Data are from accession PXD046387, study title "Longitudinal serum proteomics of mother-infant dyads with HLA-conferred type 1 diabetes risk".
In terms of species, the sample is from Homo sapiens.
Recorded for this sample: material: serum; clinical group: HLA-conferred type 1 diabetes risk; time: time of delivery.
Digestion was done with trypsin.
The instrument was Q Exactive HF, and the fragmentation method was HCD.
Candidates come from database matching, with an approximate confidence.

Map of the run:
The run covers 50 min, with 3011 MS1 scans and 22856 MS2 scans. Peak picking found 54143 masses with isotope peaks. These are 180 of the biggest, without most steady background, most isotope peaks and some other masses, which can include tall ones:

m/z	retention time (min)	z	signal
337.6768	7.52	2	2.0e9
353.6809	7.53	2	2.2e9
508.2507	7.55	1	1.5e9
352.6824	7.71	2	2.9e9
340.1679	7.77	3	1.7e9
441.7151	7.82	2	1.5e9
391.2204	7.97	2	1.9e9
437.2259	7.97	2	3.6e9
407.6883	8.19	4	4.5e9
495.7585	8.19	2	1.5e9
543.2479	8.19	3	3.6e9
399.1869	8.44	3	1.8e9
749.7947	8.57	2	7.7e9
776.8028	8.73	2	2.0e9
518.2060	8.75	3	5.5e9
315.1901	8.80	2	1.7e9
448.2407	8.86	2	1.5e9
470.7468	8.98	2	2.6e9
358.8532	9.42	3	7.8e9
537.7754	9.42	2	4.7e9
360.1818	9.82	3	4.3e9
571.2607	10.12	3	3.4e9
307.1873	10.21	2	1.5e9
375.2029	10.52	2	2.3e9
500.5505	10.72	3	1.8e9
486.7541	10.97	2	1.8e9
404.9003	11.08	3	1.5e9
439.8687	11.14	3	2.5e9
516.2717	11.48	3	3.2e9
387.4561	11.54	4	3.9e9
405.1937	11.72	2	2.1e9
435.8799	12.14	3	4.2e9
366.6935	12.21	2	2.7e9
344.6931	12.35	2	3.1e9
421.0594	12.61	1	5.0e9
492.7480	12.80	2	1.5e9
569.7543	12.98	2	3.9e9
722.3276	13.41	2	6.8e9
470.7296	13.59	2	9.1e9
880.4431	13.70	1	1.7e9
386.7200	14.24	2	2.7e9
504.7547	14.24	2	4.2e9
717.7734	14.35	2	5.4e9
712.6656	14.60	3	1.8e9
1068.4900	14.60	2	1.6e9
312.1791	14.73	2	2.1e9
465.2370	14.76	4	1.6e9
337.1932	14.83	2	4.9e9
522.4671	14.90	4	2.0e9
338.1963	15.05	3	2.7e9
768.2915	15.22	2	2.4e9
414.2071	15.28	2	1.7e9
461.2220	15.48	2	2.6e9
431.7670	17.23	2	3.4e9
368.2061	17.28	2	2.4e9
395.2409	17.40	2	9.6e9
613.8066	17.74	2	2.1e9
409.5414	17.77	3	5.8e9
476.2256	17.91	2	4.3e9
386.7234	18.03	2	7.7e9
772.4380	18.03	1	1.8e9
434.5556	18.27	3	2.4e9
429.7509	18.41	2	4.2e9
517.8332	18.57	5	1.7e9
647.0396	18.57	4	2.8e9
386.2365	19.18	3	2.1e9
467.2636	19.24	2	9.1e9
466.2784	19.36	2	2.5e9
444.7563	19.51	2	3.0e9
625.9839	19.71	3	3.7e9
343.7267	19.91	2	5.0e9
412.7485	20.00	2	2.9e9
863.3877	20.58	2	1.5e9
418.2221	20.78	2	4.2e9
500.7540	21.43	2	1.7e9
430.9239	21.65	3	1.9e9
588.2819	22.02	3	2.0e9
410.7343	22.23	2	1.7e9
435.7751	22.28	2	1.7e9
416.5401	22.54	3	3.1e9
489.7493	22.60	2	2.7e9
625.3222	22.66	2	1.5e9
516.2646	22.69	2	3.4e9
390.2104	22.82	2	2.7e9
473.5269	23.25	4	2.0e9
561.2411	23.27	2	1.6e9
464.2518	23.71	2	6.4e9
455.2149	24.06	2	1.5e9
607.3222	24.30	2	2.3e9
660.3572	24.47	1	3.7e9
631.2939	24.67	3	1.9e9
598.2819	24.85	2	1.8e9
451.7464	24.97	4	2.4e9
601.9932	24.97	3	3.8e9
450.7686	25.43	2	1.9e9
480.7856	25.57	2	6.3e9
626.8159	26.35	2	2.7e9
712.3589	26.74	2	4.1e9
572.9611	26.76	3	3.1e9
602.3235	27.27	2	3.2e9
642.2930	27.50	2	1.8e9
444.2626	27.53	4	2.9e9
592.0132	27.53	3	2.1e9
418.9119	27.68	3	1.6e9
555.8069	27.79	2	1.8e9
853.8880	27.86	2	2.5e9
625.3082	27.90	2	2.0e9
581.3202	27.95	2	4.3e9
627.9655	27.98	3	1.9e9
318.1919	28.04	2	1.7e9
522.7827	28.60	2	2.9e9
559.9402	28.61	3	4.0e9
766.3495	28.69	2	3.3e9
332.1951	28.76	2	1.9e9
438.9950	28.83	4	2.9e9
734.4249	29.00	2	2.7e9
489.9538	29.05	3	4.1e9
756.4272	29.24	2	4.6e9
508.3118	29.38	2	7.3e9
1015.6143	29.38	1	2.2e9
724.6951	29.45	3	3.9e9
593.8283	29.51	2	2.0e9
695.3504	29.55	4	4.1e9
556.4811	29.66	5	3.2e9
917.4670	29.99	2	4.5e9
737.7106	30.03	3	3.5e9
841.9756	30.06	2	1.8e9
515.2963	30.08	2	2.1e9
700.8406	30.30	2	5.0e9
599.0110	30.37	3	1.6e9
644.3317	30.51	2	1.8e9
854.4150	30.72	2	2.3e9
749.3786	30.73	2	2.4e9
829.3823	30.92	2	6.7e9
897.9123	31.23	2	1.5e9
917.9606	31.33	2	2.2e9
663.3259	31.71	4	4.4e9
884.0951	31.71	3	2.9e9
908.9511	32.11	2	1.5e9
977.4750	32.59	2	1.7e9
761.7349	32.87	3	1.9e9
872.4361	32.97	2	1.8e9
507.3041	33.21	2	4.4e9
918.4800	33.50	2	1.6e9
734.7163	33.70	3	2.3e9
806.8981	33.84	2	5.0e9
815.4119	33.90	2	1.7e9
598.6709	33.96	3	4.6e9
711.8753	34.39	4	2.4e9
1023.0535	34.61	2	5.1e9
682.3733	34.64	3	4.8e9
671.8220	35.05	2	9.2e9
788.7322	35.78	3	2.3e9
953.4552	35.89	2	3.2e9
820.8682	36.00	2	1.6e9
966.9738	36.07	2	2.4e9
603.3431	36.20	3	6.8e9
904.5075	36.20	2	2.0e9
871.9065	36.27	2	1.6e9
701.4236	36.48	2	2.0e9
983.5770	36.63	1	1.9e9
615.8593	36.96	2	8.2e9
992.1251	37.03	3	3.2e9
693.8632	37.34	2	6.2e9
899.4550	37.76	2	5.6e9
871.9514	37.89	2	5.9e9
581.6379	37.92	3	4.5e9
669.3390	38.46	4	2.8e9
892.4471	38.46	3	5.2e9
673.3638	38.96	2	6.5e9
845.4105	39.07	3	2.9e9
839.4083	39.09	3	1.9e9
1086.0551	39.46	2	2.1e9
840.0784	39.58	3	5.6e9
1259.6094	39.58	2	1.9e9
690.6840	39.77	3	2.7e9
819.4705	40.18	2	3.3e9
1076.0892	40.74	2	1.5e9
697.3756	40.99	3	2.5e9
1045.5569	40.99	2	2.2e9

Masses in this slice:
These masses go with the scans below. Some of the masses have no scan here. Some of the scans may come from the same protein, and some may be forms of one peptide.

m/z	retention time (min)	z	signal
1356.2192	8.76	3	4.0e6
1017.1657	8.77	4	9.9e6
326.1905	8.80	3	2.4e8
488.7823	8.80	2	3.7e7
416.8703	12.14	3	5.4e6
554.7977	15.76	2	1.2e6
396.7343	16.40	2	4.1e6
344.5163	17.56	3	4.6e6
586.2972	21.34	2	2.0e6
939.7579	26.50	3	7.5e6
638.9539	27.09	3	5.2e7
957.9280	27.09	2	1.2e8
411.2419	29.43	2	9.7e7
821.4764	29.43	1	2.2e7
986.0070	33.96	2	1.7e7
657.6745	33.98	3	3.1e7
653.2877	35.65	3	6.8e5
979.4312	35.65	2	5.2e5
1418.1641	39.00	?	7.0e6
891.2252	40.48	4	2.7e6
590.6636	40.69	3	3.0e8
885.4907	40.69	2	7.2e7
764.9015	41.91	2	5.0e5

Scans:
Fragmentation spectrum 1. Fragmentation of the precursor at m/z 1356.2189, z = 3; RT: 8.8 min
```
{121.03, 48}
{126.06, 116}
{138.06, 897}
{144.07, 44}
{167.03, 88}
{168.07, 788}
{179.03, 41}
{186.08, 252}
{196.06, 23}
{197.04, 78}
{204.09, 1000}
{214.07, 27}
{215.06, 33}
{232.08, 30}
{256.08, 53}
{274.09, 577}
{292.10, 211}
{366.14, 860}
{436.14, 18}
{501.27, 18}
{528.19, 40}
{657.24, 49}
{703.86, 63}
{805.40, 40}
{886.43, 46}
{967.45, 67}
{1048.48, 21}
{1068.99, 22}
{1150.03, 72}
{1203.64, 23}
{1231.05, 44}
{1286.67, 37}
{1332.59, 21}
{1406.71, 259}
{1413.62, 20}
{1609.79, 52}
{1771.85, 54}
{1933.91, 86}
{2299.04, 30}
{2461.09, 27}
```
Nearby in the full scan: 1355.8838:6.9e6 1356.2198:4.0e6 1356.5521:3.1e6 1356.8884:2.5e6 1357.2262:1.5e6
Ranking: unidentified

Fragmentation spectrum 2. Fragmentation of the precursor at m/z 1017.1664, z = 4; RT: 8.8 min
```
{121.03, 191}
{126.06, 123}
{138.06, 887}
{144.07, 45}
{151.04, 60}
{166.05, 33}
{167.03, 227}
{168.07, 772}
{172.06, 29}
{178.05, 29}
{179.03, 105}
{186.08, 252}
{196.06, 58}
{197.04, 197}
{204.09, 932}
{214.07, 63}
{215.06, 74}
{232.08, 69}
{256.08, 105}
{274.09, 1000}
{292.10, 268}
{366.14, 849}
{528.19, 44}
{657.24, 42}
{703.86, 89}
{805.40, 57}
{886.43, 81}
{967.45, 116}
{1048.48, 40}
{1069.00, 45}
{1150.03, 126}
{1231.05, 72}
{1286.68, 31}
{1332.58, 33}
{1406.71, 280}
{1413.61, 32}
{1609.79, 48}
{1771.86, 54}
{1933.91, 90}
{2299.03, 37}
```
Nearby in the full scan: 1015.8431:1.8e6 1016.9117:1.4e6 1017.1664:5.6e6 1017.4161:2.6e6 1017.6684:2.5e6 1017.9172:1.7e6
Ranking: unidentified

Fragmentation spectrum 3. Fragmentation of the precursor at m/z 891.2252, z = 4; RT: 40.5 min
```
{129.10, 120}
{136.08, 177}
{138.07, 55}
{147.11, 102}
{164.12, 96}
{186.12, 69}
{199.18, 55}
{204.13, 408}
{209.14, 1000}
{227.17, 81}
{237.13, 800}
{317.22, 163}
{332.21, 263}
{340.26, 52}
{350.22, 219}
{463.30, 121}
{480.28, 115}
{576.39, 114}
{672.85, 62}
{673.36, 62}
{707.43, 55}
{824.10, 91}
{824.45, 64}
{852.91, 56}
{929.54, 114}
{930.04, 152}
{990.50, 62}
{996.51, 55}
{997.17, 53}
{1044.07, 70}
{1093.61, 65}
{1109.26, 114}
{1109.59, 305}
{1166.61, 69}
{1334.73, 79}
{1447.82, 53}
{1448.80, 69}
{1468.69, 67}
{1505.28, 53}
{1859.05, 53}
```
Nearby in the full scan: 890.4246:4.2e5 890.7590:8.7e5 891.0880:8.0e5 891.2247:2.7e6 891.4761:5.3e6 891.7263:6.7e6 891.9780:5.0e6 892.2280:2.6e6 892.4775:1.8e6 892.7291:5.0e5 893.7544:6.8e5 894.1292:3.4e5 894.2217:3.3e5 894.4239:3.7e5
Ranking:
* HVIILMTDGLHNMGGDPITVIDEIRDLLYIGK | 99%
From: Complement factor B (CFB, P00751)
Fragment annotation: 129.10 is y1-H2O+, 136.08 is Imm-Y, 147.11 is y1+, 186.12 is y2-H2O+, 199.18 is int. II-CO, 204.13 is y2+, 209.14 is a2+, 227.17 is int. II, 237.13 is b2+, 317.22 is y3+, 332.21 is b3-H2O+, 340.26 is int. IIL, 350.22 is b3+, 463.30 is b4+, 480.28 is y4+, 576.39 is b5+, 672.85 is b12++, 673.36 is b12++ iso1, 707.43 is b6+, 852.91 is b16++, 929.54 is y16++, 990.50 is b27+++, 1044.07 is y19++, 1093.61 is b10+, 1109.26 is y30+++, 1109.59 is y20++, 1166.61 is y21++, 1334.73 is y11+, 1447.82 is y12+

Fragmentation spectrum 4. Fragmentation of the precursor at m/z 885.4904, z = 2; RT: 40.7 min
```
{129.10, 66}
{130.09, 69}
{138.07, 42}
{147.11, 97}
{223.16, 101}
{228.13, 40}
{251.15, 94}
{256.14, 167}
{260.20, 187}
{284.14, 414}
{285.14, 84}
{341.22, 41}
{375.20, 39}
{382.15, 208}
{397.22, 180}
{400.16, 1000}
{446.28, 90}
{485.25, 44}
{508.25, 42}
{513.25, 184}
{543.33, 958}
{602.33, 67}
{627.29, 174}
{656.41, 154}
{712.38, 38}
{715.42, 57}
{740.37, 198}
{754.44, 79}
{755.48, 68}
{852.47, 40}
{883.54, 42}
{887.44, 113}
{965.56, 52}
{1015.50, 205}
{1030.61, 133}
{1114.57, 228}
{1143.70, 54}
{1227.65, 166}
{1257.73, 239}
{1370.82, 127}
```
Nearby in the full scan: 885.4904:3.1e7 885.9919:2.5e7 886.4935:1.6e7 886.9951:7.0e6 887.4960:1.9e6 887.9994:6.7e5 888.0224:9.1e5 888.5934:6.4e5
Ranking:
* DFHINLFQVLPWLK | 99%
From: Complement factor B (CFB, P00751)
Fragment annotation: 129.10 is y1-H2O+, 130.09 is y1-NH3+, 147.11 is y1+, 223.16 is int. HI-CO, 228.13 is int. IN, 251.15 is int. HI, 256.14 is int. PW-CO, 260.20 is y2+, 284.14 is int. PW, 285.14 is int. FH, 341.22 is int. INL, 375.20 is int. NLF, 382.15 is b3-H2O+, 397.22 is int. LPW, 400.16 is b3+, 446.28 is y3+, 485.25 is a4+, 508.25 is b8++, 513.25 is b4+, 543.33 is y4+, 627.29 is b5+, 656.41 is y5+, 712.38 is a6+, 740.37 is b6+, 754.44 is y12++, 755.48 is y6+, 883.54 is y7+, 887.44 is b7+, 1015.50 is b8+, 1030.61 is y8+, 1114.57 is b9+, 1143.70 is y9+, 1227.65 is b10+, 1257.73 is y10+, 1370.82 is y11+

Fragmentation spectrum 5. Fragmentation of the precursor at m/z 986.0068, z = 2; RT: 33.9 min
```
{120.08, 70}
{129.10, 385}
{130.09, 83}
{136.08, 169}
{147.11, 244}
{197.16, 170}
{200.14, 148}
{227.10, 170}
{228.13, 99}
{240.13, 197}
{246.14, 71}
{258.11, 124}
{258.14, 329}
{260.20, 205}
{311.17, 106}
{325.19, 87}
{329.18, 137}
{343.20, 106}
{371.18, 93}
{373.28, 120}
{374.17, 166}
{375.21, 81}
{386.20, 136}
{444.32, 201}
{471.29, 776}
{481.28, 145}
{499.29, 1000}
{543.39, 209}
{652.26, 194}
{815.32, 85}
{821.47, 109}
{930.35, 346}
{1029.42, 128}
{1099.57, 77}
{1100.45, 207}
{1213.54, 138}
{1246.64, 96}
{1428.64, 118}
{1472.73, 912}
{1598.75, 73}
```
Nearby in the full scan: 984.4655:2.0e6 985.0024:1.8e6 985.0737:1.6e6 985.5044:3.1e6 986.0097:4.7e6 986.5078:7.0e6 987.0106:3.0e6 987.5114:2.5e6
Ranking:
* KEAGIPEFYDYDVALIK | 99%
From: Complement factor B (CFB, P00751)
Fragment annotation: 120.08 is Imm-F, 129.10 is y1-H2O+, 130.09 is y1-NH3+, 136.08 is Imm-Y, 147.11 is y1+, 227.10 is int. PE, 240.13 is b2-H2O+, 258.11 is int. EAG, 258.14 is b2+, 260.20 is y2+, 311.17 is b3-H2O+, 329.18 is b3+, 373.28 is y3+, 374.17 is int. PEF, 386.20 is b4+, 444.32 is y4+, 471.29 is a5+, 481.28 is b5-H2O+, 499.29 is b5+, 543.39 is y5+, 652.26 is int. PEFYD, 815.32 is int. PEFYDY, 821.47 is y7+, 1099.57 is y9+, 1246.64 is y10+, 1428.64 is b12+, 1472.73 is y12+

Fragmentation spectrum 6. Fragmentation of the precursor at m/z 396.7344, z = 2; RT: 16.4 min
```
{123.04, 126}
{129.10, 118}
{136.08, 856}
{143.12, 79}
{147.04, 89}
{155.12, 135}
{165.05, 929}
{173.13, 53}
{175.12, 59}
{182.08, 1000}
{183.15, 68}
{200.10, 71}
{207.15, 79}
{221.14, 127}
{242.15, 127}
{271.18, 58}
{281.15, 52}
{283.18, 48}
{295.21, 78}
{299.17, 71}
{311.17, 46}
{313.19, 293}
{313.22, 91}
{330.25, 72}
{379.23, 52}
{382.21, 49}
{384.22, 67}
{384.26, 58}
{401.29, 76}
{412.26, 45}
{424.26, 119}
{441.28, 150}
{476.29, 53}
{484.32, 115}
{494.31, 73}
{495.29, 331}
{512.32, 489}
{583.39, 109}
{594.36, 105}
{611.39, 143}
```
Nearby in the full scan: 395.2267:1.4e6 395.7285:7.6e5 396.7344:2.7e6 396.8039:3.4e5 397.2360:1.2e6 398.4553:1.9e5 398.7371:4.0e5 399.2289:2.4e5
Ranking:
* KALQAVY | 95%
From: Complement factor B (CFB, P00751)
Fragment annotation: 136.08 is Imm-Y, 182.08 is y1+, 200.10 is int. QA, 221.14 is b4++, 242.15 is int. LQ, 281.15 is y2+, 295.21 is b3-H2O+, 299.17 is int. QAV, 313.19 is int. ALQ, 313.22 is b3+, 384.22 is int. ALQA, 412.26 is int. LQAV, 424.26 is b4-NH3+, 441.28 is b4+, 484.32 is a5+, 494.31 is b5-H2O+, 495.29 is b5-NH3+, 512.32 is b5+, 583.39 is a6+, 594.36 is b6-NH3+, 611.39 is b6+

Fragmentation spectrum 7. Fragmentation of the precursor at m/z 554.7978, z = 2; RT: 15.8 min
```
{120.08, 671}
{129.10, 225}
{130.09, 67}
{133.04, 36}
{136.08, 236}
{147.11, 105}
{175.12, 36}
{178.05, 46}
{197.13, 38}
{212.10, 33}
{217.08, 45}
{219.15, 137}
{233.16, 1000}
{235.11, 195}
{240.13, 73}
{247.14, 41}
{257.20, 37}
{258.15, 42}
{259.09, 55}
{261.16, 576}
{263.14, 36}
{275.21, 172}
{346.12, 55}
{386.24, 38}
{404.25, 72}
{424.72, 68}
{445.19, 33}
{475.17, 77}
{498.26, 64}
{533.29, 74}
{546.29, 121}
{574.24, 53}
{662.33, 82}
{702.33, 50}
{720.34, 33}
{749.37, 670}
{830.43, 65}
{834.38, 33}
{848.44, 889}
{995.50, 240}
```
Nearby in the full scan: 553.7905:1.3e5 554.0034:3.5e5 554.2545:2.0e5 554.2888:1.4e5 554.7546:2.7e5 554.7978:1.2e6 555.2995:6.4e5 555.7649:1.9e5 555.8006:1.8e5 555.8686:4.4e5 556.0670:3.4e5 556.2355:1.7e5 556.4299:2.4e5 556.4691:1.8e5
Ranking:
* LFVSEEEKK | 99%
From: Complement factor B (CFB, P00751)
Fragment annotation: 120.08 is Imm-F, 129.10 is y1-H2O+, 130.09 is y1-NH3+, 147.11 is y1+, 219.15 is int. FV-CO, 233.16 is a2+, 247.14 is int. FV, 257.20 is y2-H2O+, 258.15 is y4-H2O++, 259.09 is int. EE, 261.16 is b2+, 275.21 is y2+, 346.12 is int. SEE, 386.24 is y3-H2O+, 404.25 is y3+, 424.72 is y7++, 445.19 is int. VSEE, 475.17 is int. SEEE, 498.26 is y8++, 533.29 is y4+, 662.33 is y5+, 749.37 is y6+, 830.43 is y7-H2O+, 834.38 is b7+, 848.44 is y7+, 995.50 is y8+

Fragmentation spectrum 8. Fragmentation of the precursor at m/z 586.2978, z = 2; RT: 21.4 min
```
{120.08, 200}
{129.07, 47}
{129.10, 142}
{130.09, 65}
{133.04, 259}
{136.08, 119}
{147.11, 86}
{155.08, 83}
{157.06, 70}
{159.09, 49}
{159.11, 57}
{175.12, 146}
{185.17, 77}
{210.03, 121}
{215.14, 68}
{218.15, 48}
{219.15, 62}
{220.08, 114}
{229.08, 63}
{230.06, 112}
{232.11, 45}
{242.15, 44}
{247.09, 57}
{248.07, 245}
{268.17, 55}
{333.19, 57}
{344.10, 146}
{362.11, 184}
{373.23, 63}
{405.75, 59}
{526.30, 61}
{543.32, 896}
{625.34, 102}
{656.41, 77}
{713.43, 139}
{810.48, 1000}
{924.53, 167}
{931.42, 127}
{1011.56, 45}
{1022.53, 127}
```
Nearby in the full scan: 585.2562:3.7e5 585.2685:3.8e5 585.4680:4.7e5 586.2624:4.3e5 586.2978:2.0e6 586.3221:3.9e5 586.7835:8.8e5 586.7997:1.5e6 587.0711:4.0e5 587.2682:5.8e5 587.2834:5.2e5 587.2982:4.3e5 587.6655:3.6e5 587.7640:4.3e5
Ranking:
* C(+57.02)SNPGIPIGTR | 99%
From: Complement factor B (CFB, P00751)
Fragment annotation: 133.04 is a1+, 155.08 is int. PG, 175.12 is y1+, 220.08 is a2+, 230.06 is b2-H2O+, 248.07 is b2+, 268.17 is int. PGI, 333.19 is y3+, 344.10 is b3-H2O+, 362.11 is b3+, 405.75 is y8++, 526.30 is y5-NH3+, 543.32 is y5+, 656.41 is y6+, 713.43 is y7+, 810.48 is y8+, 924.53 is y9+, 1011.56 is y10+

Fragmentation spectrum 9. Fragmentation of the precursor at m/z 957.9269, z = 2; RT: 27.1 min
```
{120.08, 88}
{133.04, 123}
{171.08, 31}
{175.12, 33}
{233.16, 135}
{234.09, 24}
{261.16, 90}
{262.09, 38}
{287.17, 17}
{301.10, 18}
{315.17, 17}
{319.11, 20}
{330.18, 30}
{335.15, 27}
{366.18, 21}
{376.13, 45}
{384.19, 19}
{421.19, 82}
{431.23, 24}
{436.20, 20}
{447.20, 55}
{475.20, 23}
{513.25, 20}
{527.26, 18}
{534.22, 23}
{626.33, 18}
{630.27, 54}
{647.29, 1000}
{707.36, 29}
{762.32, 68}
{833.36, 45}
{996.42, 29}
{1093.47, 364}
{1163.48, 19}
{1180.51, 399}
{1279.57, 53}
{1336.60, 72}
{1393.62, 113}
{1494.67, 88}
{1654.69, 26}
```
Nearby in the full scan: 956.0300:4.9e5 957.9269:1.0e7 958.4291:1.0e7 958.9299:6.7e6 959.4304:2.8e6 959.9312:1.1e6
Ranking:
* FLC(+57.02)TGGVSPYADPNTC(+57.02)R | 99%
From: Complement factor B (CFB, P00751)
Fragment annotation: 120.08 is Imm-F, 133.04 is Imm-C(cam), 175.12 is y1+, 233.16 is a2+, 234.09 is int. C(+57.02)T-CO, 261.16 is b2+, 262.09 is int. C(+57.02)T, 301.10 is int. C(+57.02)TG-H2O, 315.17 is int. TGGV, 319.11 is int. C(+57.02)TG, 335.15 is y2+, 376.13 is int. NTC(+57.02), 421.19 is b3+, 436.20 is y3+, 630.27 is y5-NH3+, 647.29 is y5+, 762.32 is y6+, 833.36 is y7+, 996.42 is y8+, 1093.47 is y9+, 1163.48 is y10-NH3+, 1180.51 is y10+, 1279.57 is y11+, 1336.60 is y12+, 1393.62 is y13+, 1494.67 is y14+, 1654.69 is y15+

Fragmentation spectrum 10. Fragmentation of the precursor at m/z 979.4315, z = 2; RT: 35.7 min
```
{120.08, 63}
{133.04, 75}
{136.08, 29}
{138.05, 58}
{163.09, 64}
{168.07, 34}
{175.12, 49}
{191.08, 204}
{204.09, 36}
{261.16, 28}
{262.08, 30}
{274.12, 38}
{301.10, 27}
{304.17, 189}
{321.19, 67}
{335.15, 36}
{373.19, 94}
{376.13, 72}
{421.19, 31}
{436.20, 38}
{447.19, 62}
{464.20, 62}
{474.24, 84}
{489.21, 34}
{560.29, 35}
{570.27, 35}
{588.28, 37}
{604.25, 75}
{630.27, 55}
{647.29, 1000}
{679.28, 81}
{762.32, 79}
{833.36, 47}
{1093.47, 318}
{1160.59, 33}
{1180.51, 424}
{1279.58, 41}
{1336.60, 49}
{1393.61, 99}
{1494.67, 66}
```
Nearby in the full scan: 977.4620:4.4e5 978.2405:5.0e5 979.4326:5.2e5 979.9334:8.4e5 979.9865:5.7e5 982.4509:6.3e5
Compared with scan 9, the neutral mass is about 43.01 Da heavier. Recurring here: scan 9's y6+, y7+, y9+, y10+, y11+, y12+, y13+ and y14+. Shifted by that mass: scan 9's b2+ to 304.17, b3+ to 464.20.
Ranking:
* (+43.01)-FLC(+57.02)TGGVSPYADPNTC(+57.02)R | 90%
From: Complement factor B (CFB, P00751)
Fragment annotation: 120.08 is Imm-F, 133.04 is Imm-C(cam), 136.08 is Imm-Y, 163.09 is a1+, 175.12 is y1+, 191.08 is b1+, 262.08 is int. C(+57.02)T, 274.12 is int. LC(+57.02), 304.17 is b2+, 335.15 is y2+, 376.13 is int. NTC(+57.02), 436.20 is y3+, 464.20 is b3+, 604.25 is b5-H2O+, 630.27 is y5-NH3+, 647.29 is y5+, 679.28 is b6+, 762.32 is y6+, 833.36 is y7+, 1093.47 is y9+, 1180.51 is y10+, 1279.58 is y11+, 1336.60 is y12+, 1393.61 is y13+, 1494.67 is y14+

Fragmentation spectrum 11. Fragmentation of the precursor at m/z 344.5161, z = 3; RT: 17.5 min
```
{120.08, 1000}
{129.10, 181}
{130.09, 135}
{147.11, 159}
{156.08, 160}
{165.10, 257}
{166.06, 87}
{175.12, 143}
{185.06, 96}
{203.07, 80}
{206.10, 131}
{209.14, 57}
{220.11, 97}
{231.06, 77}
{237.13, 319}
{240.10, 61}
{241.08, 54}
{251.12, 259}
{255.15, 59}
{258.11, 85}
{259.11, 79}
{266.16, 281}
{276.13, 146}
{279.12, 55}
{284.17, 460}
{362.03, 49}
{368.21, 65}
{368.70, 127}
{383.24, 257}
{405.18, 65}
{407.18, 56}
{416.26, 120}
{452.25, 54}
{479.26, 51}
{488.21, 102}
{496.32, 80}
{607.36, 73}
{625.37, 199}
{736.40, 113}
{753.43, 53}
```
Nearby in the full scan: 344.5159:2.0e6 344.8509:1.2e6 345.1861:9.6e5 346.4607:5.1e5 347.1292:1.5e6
Ranking:
* MFQEIVHK | 99%
From: Beta-Ala-His dipeptidase (CNDP1, Q96KN2)
Fragment annotation: 120.08 is Imm-F, 129.10 is y1-H2O+, 130.09 is y1-NH3+, 147.11 is y1+, 209.14 is int. VH-CO, 237.13 is int. VH, 240.10 is int. QE-H2O, 251.12 is a2+, 258.11 is int. QE, 266.16 is y2-H2O+, 276.13 is int. FQ, 279.12 is b2+, 284.17 is y2+, 368.21 is y6-H2O++, 368.70 is y6-NH3++, 383.24 is y3+, 405.18 is int. FQE, 407.18 is b3+, 479.26 is int. EIVH, 496.32 is y4+, 607.36 is y5-H2O+, 625.37 is y5+, 736.40 is y6-NH3+, 753.43 is y6+

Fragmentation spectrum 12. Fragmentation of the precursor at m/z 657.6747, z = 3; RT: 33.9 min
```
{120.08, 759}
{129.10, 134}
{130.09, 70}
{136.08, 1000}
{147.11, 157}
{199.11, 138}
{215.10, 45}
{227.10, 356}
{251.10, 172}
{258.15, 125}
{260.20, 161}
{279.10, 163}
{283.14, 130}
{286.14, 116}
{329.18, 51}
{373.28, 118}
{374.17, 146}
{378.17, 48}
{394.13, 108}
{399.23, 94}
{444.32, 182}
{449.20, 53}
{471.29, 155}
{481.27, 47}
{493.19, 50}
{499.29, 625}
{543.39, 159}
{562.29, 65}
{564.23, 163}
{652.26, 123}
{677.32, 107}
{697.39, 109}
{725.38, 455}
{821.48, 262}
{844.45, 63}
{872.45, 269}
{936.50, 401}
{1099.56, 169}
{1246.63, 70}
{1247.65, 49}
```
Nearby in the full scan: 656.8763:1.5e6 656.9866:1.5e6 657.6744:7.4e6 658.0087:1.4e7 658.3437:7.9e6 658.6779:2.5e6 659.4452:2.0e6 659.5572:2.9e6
The same neutral mass as scan 5, in a different charge state and at about the same time. Shared peaks include scan 5's y1+, y2+, y3+, y4+, y5+, y7+, y9+ and y10+.
Ranking:
* KEAGIPEFYDYDVALIK | 99%
From: Complement factor B (CFB, P00751)
Fragment annotation: 120.08 is Imm-F, 129.10 is y1-H2O+, 130.09 is y1-NH3+, 136.08 is Imm-Y, 147.11 is y1+, 199.11 is int. PE-CO, 215.10 is int. DV, 227.10 is int. PE, 251.10 is int. YD-CO, 258.15 is b2+, 260.20 is y2+, 279.10 is int. YD, 286.14 is int. DVA, 329.18 is b3+, 373.28 is y3+, 374.17 is int. PEF, 378.17 is int. YDV, 394.13 is int. DYD, 399.23 is int. DVAL, 444.32 is y4+, 449.20 is int. YDVA, 471.29 is a5+, 481.27 is b5-H2O+, 493.19 is int. DYDV, 499.29 is b5+, 543.39 is y5+, 652.26 is int. PEFYD, 697.39 is a7+, 725.38 is b7+, 821.48 is y7+, 844.45 is a8+, 872.45 is b8+, 936.50 is y8+, 1099.56 is y9+, 1246.63 is y10+

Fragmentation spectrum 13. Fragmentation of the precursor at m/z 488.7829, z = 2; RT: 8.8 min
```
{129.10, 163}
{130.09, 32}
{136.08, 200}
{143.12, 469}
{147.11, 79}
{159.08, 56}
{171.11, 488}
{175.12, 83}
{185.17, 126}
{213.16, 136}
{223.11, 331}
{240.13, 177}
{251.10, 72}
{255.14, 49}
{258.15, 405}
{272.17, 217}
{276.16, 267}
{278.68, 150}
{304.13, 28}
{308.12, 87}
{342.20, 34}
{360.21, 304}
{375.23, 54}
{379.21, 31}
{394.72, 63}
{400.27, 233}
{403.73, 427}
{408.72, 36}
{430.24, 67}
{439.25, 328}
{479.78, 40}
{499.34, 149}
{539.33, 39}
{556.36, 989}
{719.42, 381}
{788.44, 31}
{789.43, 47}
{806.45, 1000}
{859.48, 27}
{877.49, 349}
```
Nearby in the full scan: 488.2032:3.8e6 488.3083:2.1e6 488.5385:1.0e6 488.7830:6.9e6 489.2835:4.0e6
Ranking:
* VASYGVKPR | 99%
From: Complement factor B (CFB, P00751)
Fragment annotation: 136.08 is Imm-Y, 143.12 is a2+, 159.08 is int. AS, 171.11 is b2+, 175.12 is y1+, 223.11 is int. SY-CO, 240.13 is b3-H2O+, 251.10 is int. SY, 255.14 is y2-NH3+, 258.15 is b3+, 272.17 is y2+, 278.68 is y5++, 308.12 is int. SYG, 360.21 is y6++, 394.72 is y7-H2O++, 400.27 is y3+, 403.73 is y7++, 430.24 is y8-H2O++, 439.25 is y8++, 479.78 is p-H2O++, 499.34 is y4+, 539.33 is y5-NH3+, 556.36 is y5+, 719.42 is y6+, 788.44 is y7-H2O+, 789.43 is y7-NH3+, 806.45 is y7+, 859.48 is y8-H2O+, 877.49 is y8+

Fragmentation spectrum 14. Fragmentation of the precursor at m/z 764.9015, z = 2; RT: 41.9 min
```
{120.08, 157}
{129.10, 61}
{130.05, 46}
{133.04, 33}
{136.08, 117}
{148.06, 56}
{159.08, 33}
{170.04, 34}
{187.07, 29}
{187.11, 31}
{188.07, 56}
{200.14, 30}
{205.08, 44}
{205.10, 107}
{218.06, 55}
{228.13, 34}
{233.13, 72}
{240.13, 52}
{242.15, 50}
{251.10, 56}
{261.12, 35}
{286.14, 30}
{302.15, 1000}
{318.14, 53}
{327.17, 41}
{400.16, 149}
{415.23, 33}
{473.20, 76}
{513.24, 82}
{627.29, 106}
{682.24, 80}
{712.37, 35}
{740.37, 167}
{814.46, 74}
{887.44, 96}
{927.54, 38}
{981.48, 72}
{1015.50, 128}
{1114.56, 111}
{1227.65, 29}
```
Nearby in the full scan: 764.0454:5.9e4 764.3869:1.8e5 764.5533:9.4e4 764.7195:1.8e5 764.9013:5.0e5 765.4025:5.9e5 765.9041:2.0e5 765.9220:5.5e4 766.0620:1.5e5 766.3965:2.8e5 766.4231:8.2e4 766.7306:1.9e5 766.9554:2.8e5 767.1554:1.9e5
Against scan 4, the neutral mass is about 241.18 Da lighter. The peaks in common include that scan's b3+, b4+, b5+, b6+, b7+, b8+, b9+ and b10+. Moved by the same mass: scan 4's y3+ to 205.10 (y1+ here), y4+ to 302.15 (y2+ here), y5+ to 415.23 (y3+ here).
Ranking:
* DFHINLFQVLPW | 99%
From: Complement factor B (CFB, P00751)
Fragment annotation: 120.08 is Imm-F, 200.14 is int. IN-CO, 205.10 is y1+, 228.13 is int. IN, 302.15 is y2+, 400.16 is b3+, 415.23 is y3+, 513.24 is b4+, 627.29 is b5+, 712.37 is a6+, 740.37 is b6+, 887.44 is b7+, 1015.50 is b8+, 1114.56 is b9+, 1227.65 is b10+

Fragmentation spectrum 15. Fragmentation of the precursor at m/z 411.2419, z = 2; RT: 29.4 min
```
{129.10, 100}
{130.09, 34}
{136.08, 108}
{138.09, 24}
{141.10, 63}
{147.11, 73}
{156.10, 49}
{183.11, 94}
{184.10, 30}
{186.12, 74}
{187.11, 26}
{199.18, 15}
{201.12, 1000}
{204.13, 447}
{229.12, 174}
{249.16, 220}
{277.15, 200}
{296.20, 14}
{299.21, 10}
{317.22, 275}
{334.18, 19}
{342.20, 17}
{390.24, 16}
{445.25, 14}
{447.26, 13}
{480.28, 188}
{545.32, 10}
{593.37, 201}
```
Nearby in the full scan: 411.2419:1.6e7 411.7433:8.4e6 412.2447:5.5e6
Against scan 3, the neutral mass is about 2740.40 Da lighter. The peaks in common include scan 3's y1+, y2+, y3+ and y4+.
Ranking:
* DLLYIGK | 99%
From: Complement factor B (CFB, P00751)
Fragment annotation: 129.10 is y1-H2O+, 130.09 is y1-NH3+, 136.08 is Imm-Y, 147.11 is y1+, 186.12 is y2-H2O+, 187.11 is y2-NH3+, 201.12 is a2+, 204.13 is y2+, 229.12 is b2+, 249.16 is int. LY-CO, 277.15 is int. LY, 299.21 is y3-H2O+, 317.22 is y3+, 334.18 is int. YIG, 342.20 is b3+, 390.24 is int. LLY, 447.26 is int. LYIG, 480.28 is y4+, 593.37 is y5+

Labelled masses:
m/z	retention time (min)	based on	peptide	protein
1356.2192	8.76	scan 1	unlabelled	-
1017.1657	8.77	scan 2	unlabelled	-
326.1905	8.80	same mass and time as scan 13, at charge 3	VASYGVKPR	CFB
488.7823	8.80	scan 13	VASYGVKPR	CFB
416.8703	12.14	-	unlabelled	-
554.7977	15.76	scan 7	LFVSEEEKK	CFB
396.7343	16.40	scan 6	KALQAVY	CFB
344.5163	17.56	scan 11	MFQEIVHK	CNDP1
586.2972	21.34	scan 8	C(+57.02)SNPGIPIGTR	CFB
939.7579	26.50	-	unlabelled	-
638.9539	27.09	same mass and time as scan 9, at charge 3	FLC(+57.02)TGGVSPYADPNTC(+57.02)R	CFB
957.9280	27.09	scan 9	FLC(+57.02)TGGVSPYADPNTC(+57.02)R	CFB
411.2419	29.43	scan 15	DLLYIGK	CFB
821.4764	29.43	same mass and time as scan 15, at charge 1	DLLYIGK	CFB
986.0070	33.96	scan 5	KEAGIPEFYDYDVALIK	CFB
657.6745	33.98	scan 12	KEAGIPEFYDYDVALIK	CFB
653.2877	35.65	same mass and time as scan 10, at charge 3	(+43.01)-FLC(+57.02)TGGVSPYADPNTC(+57.02)R	CFB
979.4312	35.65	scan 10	(+43.01)-FLC(+57.02)TGGVSPYADPNTC(+57.02)R	CFB
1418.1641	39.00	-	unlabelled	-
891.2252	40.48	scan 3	HVIILMTDGLHNMGGDPITVIDEIRDLLYIGK	CFB
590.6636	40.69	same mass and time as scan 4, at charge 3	DFHINLFQVLPWLK	CFB
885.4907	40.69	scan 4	DFHINLFQVLPWLK	CFB
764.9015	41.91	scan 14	DFHINLFQVLPW	CFB

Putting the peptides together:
- Scans 3, 4, 5, 6, 7, 8, 9, 10, 12, 13, 14 and 15: 10 peptides of Complement factor B (CFB, P00751). These scans cover residues 165-175, 300-308, 357-363, 382-413, 565-581, 631-639, 680-696 and 740-753 of its 764 residues.